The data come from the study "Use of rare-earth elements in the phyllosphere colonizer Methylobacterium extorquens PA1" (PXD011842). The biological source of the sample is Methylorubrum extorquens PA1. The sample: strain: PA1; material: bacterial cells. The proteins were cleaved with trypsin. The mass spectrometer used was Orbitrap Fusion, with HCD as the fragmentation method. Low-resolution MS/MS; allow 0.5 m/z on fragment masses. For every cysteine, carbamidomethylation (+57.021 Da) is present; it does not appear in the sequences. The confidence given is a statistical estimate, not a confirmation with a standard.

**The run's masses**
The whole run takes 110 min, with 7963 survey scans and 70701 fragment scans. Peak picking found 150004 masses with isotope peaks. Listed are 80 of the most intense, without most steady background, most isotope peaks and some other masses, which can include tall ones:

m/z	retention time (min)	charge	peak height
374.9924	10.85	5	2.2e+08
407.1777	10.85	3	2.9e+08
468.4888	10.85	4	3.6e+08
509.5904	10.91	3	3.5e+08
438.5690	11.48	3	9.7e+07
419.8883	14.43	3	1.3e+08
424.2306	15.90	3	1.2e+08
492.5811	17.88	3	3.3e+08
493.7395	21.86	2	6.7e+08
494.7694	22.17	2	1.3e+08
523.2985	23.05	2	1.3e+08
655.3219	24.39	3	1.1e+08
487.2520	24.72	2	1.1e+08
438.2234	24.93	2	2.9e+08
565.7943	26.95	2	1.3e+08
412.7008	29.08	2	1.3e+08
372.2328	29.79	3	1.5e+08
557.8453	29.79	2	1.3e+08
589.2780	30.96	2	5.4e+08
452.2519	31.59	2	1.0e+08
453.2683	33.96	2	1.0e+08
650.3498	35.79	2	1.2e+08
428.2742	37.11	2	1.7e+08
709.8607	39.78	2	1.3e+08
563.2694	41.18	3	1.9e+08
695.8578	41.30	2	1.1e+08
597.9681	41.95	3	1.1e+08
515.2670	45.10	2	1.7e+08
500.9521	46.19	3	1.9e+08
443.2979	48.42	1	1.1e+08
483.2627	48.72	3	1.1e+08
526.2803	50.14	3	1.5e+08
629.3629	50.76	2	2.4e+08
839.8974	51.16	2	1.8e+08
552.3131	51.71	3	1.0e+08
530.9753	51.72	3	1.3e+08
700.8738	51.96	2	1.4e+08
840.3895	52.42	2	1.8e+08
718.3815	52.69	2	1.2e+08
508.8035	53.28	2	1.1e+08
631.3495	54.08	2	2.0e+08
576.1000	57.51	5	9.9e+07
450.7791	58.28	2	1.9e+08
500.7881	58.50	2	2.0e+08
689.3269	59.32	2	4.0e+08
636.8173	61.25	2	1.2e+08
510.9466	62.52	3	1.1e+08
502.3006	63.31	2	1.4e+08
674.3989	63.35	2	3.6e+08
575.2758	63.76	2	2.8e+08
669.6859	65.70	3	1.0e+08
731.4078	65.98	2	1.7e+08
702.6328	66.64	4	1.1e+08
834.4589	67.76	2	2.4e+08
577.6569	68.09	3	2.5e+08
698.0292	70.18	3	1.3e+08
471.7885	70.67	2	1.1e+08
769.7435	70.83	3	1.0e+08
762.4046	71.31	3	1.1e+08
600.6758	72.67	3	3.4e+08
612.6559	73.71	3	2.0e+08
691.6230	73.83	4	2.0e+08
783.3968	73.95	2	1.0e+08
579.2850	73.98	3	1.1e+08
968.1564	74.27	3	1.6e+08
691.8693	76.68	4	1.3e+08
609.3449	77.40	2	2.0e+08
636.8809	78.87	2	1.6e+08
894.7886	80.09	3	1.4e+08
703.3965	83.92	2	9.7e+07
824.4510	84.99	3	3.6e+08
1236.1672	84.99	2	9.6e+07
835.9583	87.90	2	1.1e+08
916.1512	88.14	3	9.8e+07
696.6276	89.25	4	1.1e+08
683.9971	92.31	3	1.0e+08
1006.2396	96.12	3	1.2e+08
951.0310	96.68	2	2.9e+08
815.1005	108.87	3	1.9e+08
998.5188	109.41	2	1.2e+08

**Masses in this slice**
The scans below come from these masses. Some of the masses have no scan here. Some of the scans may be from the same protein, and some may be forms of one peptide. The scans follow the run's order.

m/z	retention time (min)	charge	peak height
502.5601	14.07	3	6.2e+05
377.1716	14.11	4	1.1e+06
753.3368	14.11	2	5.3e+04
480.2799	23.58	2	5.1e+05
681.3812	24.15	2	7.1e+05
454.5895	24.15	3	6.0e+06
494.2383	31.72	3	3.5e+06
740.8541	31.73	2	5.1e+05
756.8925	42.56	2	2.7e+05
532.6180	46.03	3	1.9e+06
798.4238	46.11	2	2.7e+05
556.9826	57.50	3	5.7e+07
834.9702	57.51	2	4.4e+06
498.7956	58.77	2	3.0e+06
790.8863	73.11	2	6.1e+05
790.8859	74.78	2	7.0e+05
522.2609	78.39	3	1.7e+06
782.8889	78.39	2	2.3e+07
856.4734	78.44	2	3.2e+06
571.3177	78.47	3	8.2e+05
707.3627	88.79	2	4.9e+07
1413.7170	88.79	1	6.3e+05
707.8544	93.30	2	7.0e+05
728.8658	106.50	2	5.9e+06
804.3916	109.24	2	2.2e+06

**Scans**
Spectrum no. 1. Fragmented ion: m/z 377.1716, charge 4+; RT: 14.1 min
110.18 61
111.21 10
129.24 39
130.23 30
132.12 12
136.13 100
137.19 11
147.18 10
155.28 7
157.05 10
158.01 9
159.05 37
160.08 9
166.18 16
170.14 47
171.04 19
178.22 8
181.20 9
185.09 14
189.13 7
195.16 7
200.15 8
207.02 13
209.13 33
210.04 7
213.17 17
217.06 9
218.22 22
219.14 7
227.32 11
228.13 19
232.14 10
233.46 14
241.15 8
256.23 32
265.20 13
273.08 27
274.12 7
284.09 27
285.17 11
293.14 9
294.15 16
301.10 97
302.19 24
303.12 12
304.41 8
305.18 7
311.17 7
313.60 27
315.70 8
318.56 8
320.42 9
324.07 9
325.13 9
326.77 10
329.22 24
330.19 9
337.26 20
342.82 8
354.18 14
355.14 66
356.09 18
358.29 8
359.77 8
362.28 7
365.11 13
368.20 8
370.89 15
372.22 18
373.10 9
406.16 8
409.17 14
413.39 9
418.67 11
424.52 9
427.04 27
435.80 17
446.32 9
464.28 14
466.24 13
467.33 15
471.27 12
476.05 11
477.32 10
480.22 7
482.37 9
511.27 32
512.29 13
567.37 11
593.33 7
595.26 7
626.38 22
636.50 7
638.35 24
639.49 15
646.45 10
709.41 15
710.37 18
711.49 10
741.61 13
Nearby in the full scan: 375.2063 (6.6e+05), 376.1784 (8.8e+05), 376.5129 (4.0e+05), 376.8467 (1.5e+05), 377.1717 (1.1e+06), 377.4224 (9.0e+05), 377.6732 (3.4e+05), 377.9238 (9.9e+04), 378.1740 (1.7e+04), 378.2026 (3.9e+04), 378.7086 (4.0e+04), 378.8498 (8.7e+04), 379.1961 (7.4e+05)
Top hit: AYHYETDDGVHAK - high, 99%
Annotation:
110.18 → imm H
129.24 → y1-H2O
136.13 → imm Y
147.18 → y1
200.15 → y2-H2O
218.22 → y2
256.23 → y5 2+
337.26 → y3-H2O
354.18 → b3-H2O
355.14 → y3
356.09 → y3 13C
362.28 → y7-H2O 2+
372.22 → b3
511.27 → y5
512.29 → y5 13C
626.38 → y6

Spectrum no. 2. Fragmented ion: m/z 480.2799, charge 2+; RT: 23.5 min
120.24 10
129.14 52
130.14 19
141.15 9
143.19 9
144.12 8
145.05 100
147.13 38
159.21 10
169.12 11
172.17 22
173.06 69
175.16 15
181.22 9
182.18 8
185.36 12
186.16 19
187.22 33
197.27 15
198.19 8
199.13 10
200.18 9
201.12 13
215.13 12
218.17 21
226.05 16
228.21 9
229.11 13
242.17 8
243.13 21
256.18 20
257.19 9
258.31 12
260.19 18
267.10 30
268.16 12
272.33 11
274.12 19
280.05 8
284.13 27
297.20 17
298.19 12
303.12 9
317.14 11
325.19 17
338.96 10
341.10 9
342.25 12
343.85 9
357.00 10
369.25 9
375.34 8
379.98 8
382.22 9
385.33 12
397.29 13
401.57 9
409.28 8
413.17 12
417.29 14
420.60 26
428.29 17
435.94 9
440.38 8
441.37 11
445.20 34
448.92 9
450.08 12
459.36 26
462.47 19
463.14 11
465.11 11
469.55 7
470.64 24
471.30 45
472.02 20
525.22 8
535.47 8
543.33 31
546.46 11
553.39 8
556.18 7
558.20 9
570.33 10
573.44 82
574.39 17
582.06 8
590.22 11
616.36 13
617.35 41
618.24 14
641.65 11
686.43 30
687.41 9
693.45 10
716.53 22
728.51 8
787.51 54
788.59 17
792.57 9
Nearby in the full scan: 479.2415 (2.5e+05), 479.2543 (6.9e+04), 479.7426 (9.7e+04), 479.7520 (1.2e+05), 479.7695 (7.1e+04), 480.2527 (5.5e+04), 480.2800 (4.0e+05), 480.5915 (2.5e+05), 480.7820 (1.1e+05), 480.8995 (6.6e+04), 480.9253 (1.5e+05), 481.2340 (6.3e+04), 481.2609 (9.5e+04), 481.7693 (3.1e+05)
Top hit: TATLNAAVAK - high, 99%
Annotation:
129.14 → y1-H2O
145.05 → a2
147.13 → y1
173.06 → b2
201.12 → y2-NH3
218.17 → y2
256.18 → b3-H2O
274.12 → b3
317.14 → y3
369.25 → b4-H2O
459.36 → y5
471.30 → precursor-H2O 2+
556.18 → y6-NH3
573.44 → y6
574.39 → y6 13C
686.43 → y7
687.41 → y7 13C
787.51 → y8
788.59 → y8 13C

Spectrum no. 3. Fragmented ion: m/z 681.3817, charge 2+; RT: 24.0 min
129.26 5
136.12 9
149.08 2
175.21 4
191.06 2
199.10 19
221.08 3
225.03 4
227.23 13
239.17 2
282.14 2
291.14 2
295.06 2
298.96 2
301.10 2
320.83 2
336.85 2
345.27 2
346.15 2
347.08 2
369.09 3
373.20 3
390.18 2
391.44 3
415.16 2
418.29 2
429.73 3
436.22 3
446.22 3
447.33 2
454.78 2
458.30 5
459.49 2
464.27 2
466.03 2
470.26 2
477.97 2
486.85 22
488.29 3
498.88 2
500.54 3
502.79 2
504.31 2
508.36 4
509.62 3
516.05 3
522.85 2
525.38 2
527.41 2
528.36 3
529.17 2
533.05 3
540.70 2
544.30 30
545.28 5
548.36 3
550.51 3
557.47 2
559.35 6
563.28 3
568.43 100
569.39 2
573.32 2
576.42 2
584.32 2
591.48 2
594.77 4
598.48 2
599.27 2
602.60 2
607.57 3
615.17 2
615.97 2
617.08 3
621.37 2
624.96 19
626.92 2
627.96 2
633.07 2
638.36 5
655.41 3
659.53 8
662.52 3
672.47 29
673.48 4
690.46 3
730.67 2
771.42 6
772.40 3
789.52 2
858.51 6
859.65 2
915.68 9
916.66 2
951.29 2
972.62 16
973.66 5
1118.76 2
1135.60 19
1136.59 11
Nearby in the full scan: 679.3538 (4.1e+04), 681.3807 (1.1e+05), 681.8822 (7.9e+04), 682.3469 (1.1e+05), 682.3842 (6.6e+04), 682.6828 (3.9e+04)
Top hit: ILYGGSVKPSNAR - high, 99%
Annotation:
136.12 → imm Y
175.21 → y1
199.10 → a2
227.23 → b2
486.85 → y10 2+
544.30 → y5
545.28 → y5 13C
568.43 → y11 2+
573.32 → b6-H2O
624.96 → y12 2+
655.41 → y6-NH3
690.46 → b7
771.42 → y7
772.40 → y7 13C
858.51 → y8
859.65 → y8 13C
915.68 → b9 or y9
972.62 → y10
973.66 → y10 13C
1135.60 → y11
1136.59 → y11 13C

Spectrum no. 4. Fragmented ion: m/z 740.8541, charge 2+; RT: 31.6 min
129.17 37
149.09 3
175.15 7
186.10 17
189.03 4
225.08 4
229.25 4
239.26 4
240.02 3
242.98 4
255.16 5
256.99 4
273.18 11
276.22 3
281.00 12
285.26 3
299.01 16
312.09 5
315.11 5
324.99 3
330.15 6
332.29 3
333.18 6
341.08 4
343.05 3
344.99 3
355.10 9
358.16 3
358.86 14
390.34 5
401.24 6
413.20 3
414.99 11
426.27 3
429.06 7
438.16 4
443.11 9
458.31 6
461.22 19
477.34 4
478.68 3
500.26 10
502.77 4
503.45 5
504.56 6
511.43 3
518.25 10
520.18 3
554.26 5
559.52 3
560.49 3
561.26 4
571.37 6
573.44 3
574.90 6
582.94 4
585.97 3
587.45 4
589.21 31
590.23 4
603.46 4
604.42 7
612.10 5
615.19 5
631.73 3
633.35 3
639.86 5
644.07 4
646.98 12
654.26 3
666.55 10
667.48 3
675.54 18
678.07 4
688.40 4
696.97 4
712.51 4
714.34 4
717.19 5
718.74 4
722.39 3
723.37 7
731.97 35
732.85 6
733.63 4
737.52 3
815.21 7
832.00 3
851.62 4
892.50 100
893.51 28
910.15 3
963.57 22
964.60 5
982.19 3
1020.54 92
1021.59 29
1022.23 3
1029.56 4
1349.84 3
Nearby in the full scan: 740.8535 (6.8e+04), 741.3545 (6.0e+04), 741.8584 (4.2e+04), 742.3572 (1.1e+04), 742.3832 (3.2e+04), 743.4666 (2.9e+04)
Top hit: MGSGKGAPEYWAAR - high, 99%
Annotation:
175.15 → y1
189.03 → b2
229.25 → y2-NH3
276.22 → b3
315.11 → b4-H2O
333.18 → b4
443.11 → b5-H2O
461.22 → b5
500.26 → b6-H2O
518.25 → b6
561.26 → a7
571.37 → b7-H2O
589.21 → b7
590.23 → b7 13C
646.98 → y12 2+
666.55 → y13-H2O 2+ or y5
675.54 → y13 2+
731.97 → precursor-H2O 2+
892.50 → y7
893.51 → y7 13C
963.57 → y8
964.60 → y8 13C
1020.54 → y9
1021.59 → y9 13C

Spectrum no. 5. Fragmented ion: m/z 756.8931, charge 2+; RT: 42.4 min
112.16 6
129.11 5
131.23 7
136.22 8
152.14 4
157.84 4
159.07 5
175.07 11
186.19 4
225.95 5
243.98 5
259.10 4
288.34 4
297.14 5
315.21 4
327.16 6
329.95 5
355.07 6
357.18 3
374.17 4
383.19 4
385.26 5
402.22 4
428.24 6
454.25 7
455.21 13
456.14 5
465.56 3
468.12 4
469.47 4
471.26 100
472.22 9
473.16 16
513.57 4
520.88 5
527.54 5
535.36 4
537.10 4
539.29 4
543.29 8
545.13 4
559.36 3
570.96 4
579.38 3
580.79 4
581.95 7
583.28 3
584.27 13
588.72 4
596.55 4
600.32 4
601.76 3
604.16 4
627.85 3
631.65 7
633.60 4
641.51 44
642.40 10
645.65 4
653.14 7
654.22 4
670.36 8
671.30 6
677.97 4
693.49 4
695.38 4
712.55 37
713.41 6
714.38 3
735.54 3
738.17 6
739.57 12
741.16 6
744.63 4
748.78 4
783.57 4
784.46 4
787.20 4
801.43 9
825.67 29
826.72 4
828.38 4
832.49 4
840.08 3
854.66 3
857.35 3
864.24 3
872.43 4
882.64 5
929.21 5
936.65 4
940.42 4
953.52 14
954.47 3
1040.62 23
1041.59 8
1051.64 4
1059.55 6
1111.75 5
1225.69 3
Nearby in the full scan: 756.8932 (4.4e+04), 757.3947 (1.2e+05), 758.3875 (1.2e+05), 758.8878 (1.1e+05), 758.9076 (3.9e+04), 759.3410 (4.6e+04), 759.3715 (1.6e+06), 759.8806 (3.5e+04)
Top hit: SAENASQLAGLPAQR - high, 99%
Annotation:
131.23 → a2
159.07 → b2
175.07 → y1
385.26 → b4-NH3
402.22 → b4
454.25 → y4-NH3
455.21 → b5-H2O
471.26 → y4
472.22 → y4 13C
473.16 → b5
543.29 → b6-NH3
584.27 → y5
641.51 → y6
642.40 → y6 13C
670.36 → b7-H2O
695.38 → y7-NH3
712.55 → y7
801.43 → b8
825.67 → y8
826.72 → y8 13C
872.43 → b9
953.52 → y9
954.47 → y9 13C
1040.62 → y10
1041.59 → y10 13C
1225.69 → y12

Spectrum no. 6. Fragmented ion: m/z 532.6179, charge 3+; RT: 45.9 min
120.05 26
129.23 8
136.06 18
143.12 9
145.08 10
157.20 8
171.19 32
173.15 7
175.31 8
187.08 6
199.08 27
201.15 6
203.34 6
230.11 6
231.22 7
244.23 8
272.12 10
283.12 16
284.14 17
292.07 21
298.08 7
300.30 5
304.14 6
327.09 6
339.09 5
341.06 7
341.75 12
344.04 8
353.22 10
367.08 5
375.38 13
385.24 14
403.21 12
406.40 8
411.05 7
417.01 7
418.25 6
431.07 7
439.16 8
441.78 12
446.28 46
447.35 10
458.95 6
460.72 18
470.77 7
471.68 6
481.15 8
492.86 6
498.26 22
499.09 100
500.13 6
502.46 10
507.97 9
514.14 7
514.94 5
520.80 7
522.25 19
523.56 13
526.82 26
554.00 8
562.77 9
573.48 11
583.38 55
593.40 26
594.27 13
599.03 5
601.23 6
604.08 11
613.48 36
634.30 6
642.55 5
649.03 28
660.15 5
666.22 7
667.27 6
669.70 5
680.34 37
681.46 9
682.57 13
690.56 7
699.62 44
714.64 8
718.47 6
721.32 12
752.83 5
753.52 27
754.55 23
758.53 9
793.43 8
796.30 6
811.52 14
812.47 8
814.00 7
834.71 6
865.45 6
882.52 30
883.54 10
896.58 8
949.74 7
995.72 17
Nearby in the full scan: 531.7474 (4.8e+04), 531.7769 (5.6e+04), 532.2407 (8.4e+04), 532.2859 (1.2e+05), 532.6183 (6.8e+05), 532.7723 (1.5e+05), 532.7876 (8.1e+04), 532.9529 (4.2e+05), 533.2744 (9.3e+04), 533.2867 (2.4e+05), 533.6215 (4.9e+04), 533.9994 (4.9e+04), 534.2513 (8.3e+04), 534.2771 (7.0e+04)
Top hit: TPTATEIAEVHASLR - high, 99%
Annotation:
171.19 → a2
199.08 → b2
272.12 → a3
300.30 → b3
341.75 → y6 2+
353.22 → b4-H2O
375.38 → y3
406.40 → y7 2+
441.78 → y8 2+
446.28 → y4
447.35 → y4 13C
498.26 → y9 2+ or b10-H2O 2+
499.09 → y14 3+
526.82 → precursor-H2O 3+
562.77 → y10 2+
583.38 → y5
601.23 → b6
613.48 → y11 2+
649.03 → y12 2+
682.57 → y6
699.62 → y13 2+
793.43 → y7-H2O
811.52 → y7
812.47 → y7 13C
882.52 → y8
883.54 → y8 13C
995.72 → y9

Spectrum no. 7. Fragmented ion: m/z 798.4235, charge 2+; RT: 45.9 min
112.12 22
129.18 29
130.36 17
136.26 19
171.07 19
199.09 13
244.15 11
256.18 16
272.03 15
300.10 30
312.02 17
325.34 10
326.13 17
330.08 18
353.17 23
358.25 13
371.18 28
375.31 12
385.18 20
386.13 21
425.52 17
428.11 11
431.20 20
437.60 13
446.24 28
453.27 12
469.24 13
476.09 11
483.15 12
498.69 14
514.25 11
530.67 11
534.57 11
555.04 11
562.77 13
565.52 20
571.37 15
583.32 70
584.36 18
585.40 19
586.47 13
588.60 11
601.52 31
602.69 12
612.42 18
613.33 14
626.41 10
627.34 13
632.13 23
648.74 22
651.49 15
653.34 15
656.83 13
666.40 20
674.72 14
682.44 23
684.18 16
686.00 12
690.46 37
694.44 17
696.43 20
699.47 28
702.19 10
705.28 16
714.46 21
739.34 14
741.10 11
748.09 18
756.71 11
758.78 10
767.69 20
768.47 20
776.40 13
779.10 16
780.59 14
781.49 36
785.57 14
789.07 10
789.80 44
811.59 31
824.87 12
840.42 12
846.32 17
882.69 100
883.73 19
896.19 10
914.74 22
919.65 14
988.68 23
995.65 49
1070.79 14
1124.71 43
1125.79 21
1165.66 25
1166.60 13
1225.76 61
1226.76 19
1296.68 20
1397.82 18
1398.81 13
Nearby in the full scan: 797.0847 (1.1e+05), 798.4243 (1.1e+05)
The same neutral mass as scan 6, at another charge and at about the same time. Recurring here: that scan's y3, y4, y5, y6, y7, y8, y9 and y13 2+.
Top hit: TPTATEIAEVHASLR - high, 99%
Annotation:
171.07 → a2
199.09 → b2
300.10 → b3
353.17 → b4-H2O
358.25 → y3-NH3
371.18 → b4
375.31 → y3
446.24 → y4
583.32 → y5
584.36 → y5 13C
601.52 → b6
602.69 → b6 13C
682.44 → y6
690.46 → y13-H2O 2+
696.43 → b7-H2O
699.47 → y13 2+
714.46 → b7
748.09 → y14 2+
785.57 → b8
789.80 → precursor-H2O 2+
811.59 → y7
882.69 → y8
883.73 → y8 13C
995.65 → y9
1124.71 → y10
1125.79 → y10 13C
1225.76 → y11
1226.76 → y11 13C
1296.68 → y12
1397.82 → y13
1398.81 → y13 13C

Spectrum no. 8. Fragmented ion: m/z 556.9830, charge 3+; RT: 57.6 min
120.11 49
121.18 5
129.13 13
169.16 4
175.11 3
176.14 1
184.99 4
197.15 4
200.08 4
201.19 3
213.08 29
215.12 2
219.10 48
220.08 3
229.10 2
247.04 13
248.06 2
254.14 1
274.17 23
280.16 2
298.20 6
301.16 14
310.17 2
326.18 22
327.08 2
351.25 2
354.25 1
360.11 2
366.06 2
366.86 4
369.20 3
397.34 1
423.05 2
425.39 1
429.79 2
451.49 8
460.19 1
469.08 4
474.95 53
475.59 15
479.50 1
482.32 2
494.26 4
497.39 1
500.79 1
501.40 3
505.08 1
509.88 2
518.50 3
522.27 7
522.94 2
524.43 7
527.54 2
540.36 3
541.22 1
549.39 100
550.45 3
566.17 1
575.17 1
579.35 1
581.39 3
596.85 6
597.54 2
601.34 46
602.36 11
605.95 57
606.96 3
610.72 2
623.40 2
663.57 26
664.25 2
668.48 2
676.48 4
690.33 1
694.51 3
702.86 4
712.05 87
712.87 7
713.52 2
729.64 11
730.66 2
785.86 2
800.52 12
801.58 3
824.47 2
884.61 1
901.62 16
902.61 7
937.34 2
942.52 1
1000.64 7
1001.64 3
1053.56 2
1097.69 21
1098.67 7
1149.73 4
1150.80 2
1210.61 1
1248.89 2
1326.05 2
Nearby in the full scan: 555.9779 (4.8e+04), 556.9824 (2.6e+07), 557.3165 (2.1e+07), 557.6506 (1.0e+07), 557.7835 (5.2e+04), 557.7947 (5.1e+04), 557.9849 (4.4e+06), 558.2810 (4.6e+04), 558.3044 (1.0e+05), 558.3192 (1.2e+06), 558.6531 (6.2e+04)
Top hit: VFPDLPVTAKPTEVR - high, 99%
Annotation:
120.11 → imm F
175.11 → y1
219.10 → a2
247.04 → b2
274.17 → y2
301.16 → y5 2+ or y8 3+
326.18 → b3-H2O
451.49 → y8 2+
474.95 → y13 3+
549.39 → y10 2+
601.34 → y5
602.36 → y5 13C
605.95 → y11 2+
663.57 → y12 2+
712.05 → y13 2+
729.64 → y6
730.66 → y6 13C
800.52 → y7
801.58 → y7 13C
901.62 → y8
902.61 → y8 13C
1000.64 → y9
1001.64 → y9 13C
1097.69 → y10
1098.67 → y10 13C

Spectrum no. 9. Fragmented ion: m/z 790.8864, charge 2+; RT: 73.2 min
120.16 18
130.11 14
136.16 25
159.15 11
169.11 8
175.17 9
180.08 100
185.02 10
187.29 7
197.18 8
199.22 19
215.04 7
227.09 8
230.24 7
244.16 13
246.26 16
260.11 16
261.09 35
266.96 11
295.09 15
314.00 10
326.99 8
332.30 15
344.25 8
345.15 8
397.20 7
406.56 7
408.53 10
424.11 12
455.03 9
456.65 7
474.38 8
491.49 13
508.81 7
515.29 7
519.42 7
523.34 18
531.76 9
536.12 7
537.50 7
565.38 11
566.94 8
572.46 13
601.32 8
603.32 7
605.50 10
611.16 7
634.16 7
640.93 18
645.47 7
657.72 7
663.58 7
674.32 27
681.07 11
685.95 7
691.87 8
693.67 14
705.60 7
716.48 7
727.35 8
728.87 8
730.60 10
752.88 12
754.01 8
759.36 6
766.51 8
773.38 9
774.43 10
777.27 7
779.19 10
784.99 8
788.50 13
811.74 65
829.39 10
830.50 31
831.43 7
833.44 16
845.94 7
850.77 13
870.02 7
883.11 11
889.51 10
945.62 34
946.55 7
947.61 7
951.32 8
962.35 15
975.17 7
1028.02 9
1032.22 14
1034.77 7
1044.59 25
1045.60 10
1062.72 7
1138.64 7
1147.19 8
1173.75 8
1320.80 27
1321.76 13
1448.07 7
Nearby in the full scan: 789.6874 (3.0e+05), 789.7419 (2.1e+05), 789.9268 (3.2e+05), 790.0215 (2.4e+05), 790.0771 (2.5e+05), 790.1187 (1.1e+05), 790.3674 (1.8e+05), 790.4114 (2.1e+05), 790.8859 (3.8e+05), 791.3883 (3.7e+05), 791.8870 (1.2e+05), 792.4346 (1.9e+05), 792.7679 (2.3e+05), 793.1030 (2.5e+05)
Top hit: IM(ox)FEVDGVAEDIAR - high, 99%
Annotation:
120.16 → imm F
175.17 → y1
246.26 → y2
261.09 → b2
474.38 → y4
519.42 → b4-H2O
603.32 → y5
674.32 → y6
773.38 → y7
830.50 → y8
831.43 → y8 13C
889.51 → b8-H2O
945.62 → y9
946.55 → y9 13C
1044.59 → y10
1045.60 → y10 13C
1173.75 → y11
1320.80 → y12
1321.76 → y12 13C

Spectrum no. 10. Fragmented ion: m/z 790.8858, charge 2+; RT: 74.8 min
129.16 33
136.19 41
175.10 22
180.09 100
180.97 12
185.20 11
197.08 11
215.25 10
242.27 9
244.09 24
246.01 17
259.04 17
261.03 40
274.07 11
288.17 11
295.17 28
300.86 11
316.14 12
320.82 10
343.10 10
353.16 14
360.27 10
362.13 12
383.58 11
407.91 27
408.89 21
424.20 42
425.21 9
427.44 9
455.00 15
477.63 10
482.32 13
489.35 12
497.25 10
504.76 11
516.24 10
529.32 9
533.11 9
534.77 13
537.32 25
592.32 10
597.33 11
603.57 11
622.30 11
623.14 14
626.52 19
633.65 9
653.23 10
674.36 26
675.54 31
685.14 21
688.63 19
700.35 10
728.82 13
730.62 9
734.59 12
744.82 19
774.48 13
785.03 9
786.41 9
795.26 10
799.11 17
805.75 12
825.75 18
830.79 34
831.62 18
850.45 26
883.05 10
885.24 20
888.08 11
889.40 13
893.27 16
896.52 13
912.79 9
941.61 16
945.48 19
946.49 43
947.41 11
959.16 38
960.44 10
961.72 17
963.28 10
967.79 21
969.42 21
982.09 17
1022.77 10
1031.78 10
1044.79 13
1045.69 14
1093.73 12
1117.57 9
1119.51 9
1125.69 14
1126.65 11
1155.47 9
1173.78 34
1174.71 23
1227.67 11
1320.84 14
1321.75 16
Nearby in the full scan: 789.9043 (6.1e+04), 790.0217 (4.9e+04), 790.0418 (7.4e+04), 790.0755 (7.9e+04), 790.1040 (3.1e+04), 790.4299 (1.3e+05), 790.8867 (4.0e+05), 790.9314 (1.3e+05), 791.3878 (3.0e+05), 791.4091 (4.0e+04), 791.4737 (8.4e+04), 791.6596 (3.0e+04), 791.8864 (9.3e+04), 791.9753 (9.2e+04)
The same precursor as scan 9, but 2 min later. Recurring here: scan 9's b2, y1, y2, y6, y8, y9, y11 and y12.
Top hit: IM(ox)FEVDGVAEDIAR - fairly high, 90%
Annotation:
175.10 → y1
246.01 → y2
261.03 → b2
537.32 → b4
674.36 → y6
734.59 → y13 2+
830.79 → y8
831.62 → y8 13C
889.40 → b8-H2O
945.48 → y9
960.44 → b9-H2O
1173.78 → y11
1174.71 → y11 13C
1320.84 → y12

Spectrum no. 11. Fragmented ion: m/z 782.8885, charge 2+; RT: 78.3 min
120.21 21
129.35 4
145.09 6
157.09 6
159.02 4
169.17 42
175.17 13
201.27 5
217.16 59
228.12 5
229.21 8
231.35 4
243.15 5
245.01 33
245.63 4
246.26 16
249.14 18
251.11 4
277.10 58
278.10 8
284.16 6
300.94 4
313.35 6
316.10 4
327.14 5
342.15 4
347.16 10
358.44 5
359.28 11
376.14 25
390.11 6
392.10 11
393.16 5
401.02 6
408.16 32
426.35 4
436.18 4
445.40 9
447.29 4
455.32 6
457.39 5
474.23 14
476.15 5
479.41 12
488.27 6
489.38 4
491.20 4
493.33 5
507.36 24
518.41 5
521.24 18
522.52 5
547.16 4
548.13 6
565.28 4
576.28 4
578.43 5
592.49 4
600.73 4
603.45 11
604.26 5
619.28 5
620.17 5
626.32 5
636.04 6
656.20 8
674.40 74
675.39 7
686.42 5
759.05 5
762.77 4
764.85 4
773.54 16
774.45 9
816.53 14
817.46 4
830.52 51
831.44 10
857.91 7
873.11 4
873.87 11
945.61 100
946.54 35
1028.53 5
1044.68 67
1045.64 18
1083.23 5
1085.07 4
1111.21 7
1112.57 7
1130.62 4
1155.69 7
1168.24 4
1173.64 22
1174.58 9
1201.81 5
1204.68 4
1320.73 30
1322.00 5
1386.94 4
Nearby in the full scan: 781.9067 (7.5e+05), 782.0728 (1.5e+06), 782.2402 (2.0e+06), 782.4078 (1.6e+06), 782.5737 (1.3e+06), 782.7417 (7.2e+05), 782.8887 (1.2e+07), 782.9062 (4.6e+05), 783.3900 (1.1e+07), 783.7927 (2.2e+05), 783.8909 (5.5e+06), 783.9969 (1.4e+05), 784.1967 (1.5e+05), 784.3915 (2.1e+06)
Against scan 10, the neutral mass is about 15.99 Da lighter. Shared peaks include that scan's y1, y2, y6, y8, y9, y11 and y12. Shifted by that mass: scan 10's b2 to 245.01, b4 to 521.24.
Top hit: IMFEVDGVAEDIAR - high, 99%
Annotation:
120.21 → imm F
157.09 → y1-H2O
175.17 → y1
217.16 → a2
229.21 → y2-NH3
245.01 → b2
246.26 → y2
359.28 → y3
392.10 → b3
457.39 → y4-NH3
474.23 → y4
493.33 → a4
521.24 → b4
603.45 → y5
604.26 → y5 13C
674.40 → y6
675.39 → y6 13C
773.54 → y7
830.52 → y8
831.44 → y8 13C
945.61 → y9
946.54 → y9 13C
1044.68 → y10
1045.64 → y10 13C
1155.69 → y11-H2O
1173.64 → y11
1174.58 → y11 13C
1320.73 → y12

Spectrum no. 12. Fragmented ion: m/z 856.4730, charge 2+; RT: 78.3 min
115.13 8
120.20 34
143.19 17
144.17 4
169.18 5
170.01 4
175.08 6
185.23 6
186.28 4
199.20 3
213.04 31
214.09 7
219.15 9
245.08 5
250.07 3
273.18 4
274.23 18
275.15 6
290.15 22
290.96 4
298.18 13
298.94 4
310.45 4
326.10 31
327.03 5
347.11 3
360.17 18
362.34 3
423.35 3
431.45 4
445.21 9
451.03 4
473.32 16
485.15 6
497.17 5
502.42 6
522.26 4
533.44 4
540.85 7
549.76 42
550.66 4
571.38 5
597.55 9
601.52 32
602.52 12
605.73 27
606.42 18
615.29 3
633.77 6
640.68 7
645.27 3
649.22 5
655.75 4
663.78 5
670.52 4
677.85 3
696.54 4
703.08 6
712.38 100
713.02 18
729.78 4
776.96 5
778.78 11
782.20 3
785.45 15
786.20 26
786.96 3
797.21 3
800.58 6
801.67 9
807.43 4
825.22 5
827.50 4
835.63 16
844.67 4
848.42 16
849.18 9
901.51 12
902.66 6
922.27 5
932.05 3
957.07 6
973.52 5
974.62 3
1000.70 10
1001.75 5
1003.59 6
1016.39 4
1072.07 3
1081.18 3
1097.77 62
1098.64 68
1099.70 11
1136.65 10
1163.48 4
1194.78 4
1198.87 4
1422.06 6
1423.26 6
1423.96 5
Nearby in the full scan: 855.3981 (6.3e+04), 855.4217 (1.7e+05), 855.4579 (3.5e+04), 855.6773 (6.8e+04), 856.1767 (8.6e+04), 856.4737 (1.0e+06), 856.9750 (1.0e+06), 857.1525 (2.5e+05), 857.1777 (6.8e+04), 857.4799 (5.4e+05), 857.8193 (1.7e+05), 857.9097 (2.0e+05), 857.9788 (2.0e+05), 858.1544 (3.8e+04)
Against scan 8, the neutral mass is about 43.00 Da heavier. Recurring here: scan 8's y1, y2, y5, y7, y8, y9, y10 and y10 2+. Moved by the same mass: scan 8's b2 to 290.15.
Top hit: (carb)-VFPDLPVTAKPTEVR - fairly high, 85%
Annotation:
115.13 → a1
120.20 → imm F
143.19 → b1
175.08 → y1
274.23 → y2
290.15 → b2
549.76 → y10 2+
601.52 → y5
602.52 → y5 13C
615.29 → b5
712.38 → b6
785.45 → y14 2+
800.58 → y7
901.51 → y8
902.66 → y8 13C
1000.70 → y9
1001.75 → y9 13C
1097.77 → y10

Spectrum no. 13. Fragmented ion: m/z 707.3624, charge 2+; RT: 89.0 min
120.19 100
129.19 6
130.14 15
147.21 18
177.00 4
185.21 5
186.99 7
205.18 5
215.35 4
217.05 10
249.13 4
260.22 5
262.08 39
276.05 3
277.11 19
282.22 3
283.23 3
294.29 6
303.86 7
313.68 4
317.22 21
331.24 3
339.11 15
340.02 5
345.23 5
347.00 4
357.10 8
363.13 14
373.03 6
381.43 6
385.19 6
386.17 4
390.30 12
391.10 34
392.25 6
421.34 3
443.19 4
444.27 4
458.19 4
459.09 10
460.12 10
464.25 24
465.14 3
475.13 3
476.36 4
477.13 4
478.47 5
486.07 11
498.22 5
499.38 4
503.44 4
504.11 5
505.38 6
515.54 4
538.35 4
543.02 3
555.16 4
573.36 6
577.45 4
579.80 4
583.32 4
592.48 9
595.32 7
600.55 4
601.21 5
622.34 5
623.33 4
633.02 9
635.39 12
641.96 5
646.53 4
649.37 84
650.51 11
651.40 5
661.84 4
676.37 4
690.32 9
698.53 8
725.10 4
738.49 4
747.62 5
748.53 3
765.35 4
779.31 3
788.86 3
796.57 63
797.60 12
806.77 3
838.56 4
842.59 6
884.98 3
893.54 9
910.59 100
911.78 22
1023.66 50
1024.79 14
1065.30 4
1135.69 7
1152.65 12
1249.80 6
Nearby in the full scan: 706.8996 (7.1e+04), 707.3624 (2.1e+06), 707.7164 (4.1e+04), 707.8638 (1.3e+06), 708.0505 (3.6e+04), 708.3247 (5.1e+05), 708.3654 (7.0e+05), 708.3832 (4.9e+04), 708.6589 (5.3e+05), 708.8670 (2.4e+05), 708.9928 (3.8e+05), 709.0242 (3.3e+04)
Top hit: GGFELNFGQFGLK - high, 99%
Annotation:
120.19 → imm F
129.19 → y1-H2O
130.14 → y1-NH3
147.21 → y1
260.22 → y2
262.08 → b3
317.22 → y3
363.13 → a4
373.03 → b4-H2O
391.10 → b4
392.25 → b4 13C
464.25 → y4
465.14 → y4 13C
476.36 → a5
486.07 → b5-H2O
592.48 → y5
601.21 → b6-NH3
649.37 → y6
650.51 → y6 13C
698.53 → precursor-H2O 2+
765.35 → b7
796.57 → y7
797.60 → y7 13C
893.54 → y8-NH3
910.59 → y8
911.78 → y8 13C
1023.66 → y9
1024.79 → y9 13C
1135.69 → y10-NH3
1152.65 → y10

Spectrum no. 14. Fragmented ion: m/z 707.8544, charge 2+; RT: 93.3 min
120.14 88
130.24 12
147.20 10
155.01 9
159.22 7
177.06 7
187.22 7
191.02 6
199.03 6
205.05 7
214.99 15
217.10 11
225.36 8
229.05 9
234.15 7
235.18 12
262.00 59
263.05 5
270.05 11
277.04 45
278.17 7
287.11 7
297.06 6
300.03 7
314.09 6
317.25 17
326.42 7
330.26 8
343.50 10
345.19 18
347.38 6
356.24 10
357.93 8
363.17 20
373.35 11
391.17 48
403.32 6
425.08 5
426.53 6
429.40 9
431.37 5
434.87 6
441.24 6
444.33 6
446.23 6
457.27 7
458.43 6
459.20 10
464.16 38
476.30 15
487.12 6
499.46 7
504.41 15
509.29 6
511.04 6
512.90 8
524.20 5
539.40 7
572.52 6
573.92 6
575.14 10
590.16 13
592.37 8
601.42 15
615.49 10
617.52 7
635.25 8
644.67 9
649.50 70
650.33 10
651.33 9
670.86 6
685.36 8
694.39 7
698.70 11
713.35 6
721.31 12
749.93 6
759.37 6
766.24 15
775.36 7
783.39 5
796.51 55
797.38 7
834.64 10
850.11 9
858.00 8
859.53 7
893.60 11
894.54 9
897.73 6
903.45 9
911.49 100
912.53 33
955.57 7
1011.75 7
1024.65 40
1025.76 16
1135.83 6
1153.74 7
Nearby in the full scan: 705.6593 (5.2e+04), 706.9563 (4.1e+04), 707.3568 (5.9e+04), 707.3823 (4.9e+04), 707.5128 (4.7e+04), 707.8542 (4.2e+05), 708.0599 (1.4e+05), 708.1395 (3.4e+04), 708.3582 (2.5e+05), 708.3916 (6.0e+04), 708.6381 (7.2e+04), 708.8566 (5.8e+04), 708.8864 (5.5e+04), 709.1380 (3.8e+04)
Compared with scan 13, this peptide measures about 0.98 Da heavier. Shared peaks include that scan's b3, b4, y1, y3, y4, y5, y6 and y7.
Top hit: GGFELN(deam)FGQFGLK - high, 98%
Annotation:
120.14 → imm F
147.20 → y1
234.15 → a3
262.00 → b3
317.25 → y3
363.17 → a4
373.35 → b4-H2O
391.17 → b4
446.23 → y4-H2O
464.16 → y4
476.30 → a5
504.41 → b5
512.90 → y9 2+
592.37 → y5
601.42 → b6-H2O
649.50 → y6
650.33 → y6 13C
698.70 → precursor-H2O 2+
766.24 → b7
796.51 → y7
797.38 → y7 13C
911.49 → y8
912.53 → y8 13C
1024.65 → y9
1025.76 → y9 13C
1153.74 → y10

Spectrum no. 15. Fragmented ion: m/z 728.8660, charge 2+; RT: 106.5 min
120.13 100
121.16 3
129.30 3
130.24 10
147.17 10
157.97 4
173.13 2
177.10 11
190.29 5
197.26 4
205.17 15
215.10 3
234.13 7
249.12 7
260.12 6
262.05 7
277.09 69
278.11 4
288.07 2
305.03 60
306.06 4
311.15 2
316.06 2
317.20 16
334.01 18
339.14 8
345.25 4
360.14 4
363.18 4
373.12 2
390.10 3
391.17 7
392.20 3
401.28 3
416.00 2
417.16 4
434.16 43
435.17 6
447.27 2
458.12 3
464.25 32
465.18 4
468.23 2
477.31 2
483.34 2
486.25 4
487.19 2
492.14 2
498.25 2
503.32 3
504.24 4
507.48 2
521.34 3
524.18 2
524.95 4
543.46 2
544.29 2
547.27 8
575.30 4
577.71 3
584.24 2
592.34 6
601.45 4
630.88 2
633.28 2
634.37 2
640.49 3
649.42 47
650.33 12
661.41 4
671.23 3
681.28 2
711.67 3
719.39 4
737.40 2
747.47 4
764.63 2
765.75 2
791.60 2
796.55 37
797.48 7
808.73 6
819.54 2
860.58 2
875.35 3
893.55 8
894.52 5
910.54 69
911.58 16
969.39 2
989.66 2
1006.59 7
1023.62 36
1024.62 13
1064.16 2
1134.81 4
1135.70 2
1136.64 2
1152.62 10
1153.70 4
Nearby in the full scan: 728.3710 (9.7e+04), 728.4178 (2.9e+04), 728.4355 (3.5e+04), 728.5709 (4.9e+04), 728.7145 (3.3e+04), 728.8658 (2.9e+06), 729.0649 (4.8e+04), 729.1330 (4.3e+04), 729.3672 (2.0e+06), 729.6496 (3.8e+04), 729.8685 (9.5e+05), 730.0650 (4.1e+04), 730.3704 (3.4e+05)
Relative to scan 13, the neutral mass is about 43.01 Da heavier. The peaks in common include that scan's y3, y4, y5, y6, y7, y8, y9 and y10. Moved by the same mass: scan 13's b3 to 305.03, b4 to 434.16.
Top hit: (carb)-GGFELNFGQFGLK - fairly high, 85%
Annotation:
120.13 → imm F
130.24 → a2 or y1-NH3
147.17 → y1
260.12 → y2
277.09 → a3
305.03 → b3
317.20 → y3
434.16 → b4
435.17 → b4 13C
464.25 → y4
465.18 → y4 13C
547.27 → b5
575.30 → y5-NH3
592.34 → y5
633.28 → a6
649.42 → y6
650.33 → y6 13C
661.41 → b6
796.55 → y7
797.48 → y7 13C
910.54 → y8
911.58 → y8 13C
1006.59 → y9-NH3
1023.62 → y9
1024.62 → y9 13C
1152.62 → y10
1153.70 → y10 13C

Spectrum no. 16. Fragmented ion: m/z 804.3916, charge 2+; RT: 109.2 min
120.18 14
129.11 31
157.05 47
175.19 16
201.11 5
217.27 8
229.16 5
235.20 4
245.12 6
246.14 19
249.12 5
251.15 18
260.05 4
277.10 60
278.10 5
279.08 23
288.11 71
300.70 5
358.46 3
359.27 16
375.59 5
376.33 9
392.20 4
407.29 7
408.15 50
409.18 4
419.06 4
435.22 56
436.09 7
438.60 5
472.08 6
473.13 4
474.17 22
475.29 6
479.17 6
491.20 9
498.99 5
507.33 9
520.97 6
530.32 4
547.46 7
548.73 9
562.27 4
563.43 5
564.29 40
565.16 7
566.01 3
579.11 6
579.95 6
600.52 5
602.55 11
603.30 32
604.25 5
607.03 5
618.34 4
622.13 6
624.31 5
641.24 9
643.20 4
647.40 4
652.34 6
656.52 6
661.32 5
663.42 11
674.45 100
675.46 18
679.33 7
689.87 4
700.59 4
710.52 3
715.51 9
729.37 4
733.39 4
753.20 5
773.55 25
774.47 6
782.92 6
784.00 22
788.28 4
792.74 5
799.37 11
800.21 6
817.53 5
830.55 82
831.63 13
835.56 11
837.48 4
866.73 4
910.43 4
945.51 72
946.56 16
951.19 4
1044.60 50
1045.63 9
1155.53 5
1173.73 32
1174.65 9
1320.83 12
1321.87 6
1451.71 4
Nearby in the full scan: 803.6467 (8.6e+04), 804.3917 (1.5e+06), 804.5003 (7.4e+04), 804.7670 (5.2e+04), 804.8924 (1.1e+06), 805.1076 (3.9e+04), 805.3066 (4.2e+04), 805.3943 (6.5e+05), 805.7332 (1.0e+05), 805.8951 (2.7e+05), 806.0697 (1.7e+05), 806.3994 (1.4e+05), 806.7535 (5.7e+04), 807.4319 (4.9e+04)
Relative to scan 11, this peptide measures about 43.01 Da heavier. Shared peaks include that scan's y5, y6, y7, y8, y9, y10, y11 and y12. Moved by the same mass: scan 11's b2 to 288.11, b3 to 435.22, b4 to 564.29.
Top hit: (carb)-IMFEVDGVAEDIAR - fairly high, 90%
Annotation:
120.18 → imm F
129.11 → a1
157.05 → b1
175.19 → y1
229.16 → y2-NH3
246.14 → y2
288.11 → b2
359.27 → y3
407.29 → a3
435.22 → b3
436.09 → b3 13C
474.17 → y4
475.29 → y4 13C
564.29 → b4
565.16 → b4 13C
603.30 → y5
604.25 → y5 13C
663.42 → b5
674.45 → y6
675.46 → y6 13C
773.55 → y7
774.47 → y7 13C
830.55 → y8
831.63 → y8 13C
835.56 → b7
945.51 → y9
946.56 → y9 13C
1044.60 → y10
1045.63 → y10 13C
1155.53 → y11-H2O
1173.73 → y11
1174.65 → y11 13C
1320.83 → y12
1321.87 → y12 13C
1451.71 → y13

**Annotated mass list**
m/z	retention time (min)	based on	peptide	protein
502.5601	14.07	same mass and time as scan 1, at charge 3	AYHYETDDGVHAK	tpiA
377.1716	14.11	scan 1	AYHYETDDGVHAK	tpiA
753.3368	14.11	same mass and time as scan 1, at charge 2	AYHYETDDGVHAK	tpiA
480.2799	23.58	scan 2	TATLNAAVAK	Uncharacterized protein (A0A2N9AIT7)
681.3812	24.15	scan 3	ILYGGSVKPSNAR	tpiA
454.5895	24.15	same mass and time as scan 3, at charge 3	ILYGGSVKPSNAR	tpiA
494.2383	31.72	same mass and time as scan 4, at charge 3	MGSGKGAPEYWAAR	rplP
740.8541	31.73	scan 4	MGSGKGAPEYWAAR	rplP
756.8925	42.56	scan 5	SAENASQLAGLPAQR	Uncharacterized protein (A0A2N9AIT7)
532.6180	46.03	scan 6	TPTATEIAEVHASLR	tpiA
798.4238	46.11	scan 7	TPTATEIAEVHASLR	tpiA
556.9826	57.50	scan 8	VFPDLPVTAKPTEVR	rplP
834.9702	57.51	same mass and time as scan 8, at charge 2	VFPDLPVTAKPTEVR	rplP
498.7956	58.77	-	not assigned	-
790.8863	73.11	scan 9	IM(ox)FEVDGVAEDIAR	rplP
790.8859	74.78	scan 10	IM(ox)FEVDGVAEDIAR	rplP
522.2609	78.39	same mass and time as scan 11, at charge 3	IMFEVDGVAEDIAR	rplP
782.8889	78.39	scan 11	IMFEVDGVAEDIAR	rplP
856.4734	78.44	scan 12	(carb)-VFPDLPVTAKPTEVR	rplP
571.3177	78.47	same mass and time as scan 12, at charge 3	(carb)-VFPDLPVTAKPTEVR	rplP
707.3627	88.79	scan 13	GGFELNFGQFGLK	rplP
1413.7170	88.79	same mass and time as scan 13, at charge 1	GGFELNFGQFGLK	rplP
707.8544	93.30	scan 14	GGFELN(deam)FGQFGLK	rplP
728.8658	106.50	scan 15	(carb)-GGFELNFGQFGLK	rplP
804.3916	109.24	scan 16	(carb)-IMFEVDGVAEDIAR	rplP

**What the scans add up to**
- Scans 1, 3, 6 and 7: 3 peptides of Triosephosphate isomerase (tpiA, A0A1S1P1P8, Methylorubrum extorquens). These scans cover residues 105-117, 180-194 and 210-222 of its 254 residues.
- Scans 2 and 5: 2 peptides of Uncharacterized protein (TK0001_0667, A0A2N9AIT7, Methylorubrum extorquens). These scans cover residues 190-204 and 229-238 of its 412 residues.
- Scans 4, 8, 9, 10, 11, 12, 13, 14, 15 and 16: 4 peptides of Large ribosomal subunit protein uL16 (rplP, A9W4Q8, Methylorubrum extorquens). These scans cover residues 23-35, 68-96 and 102-115 of its 137 residues.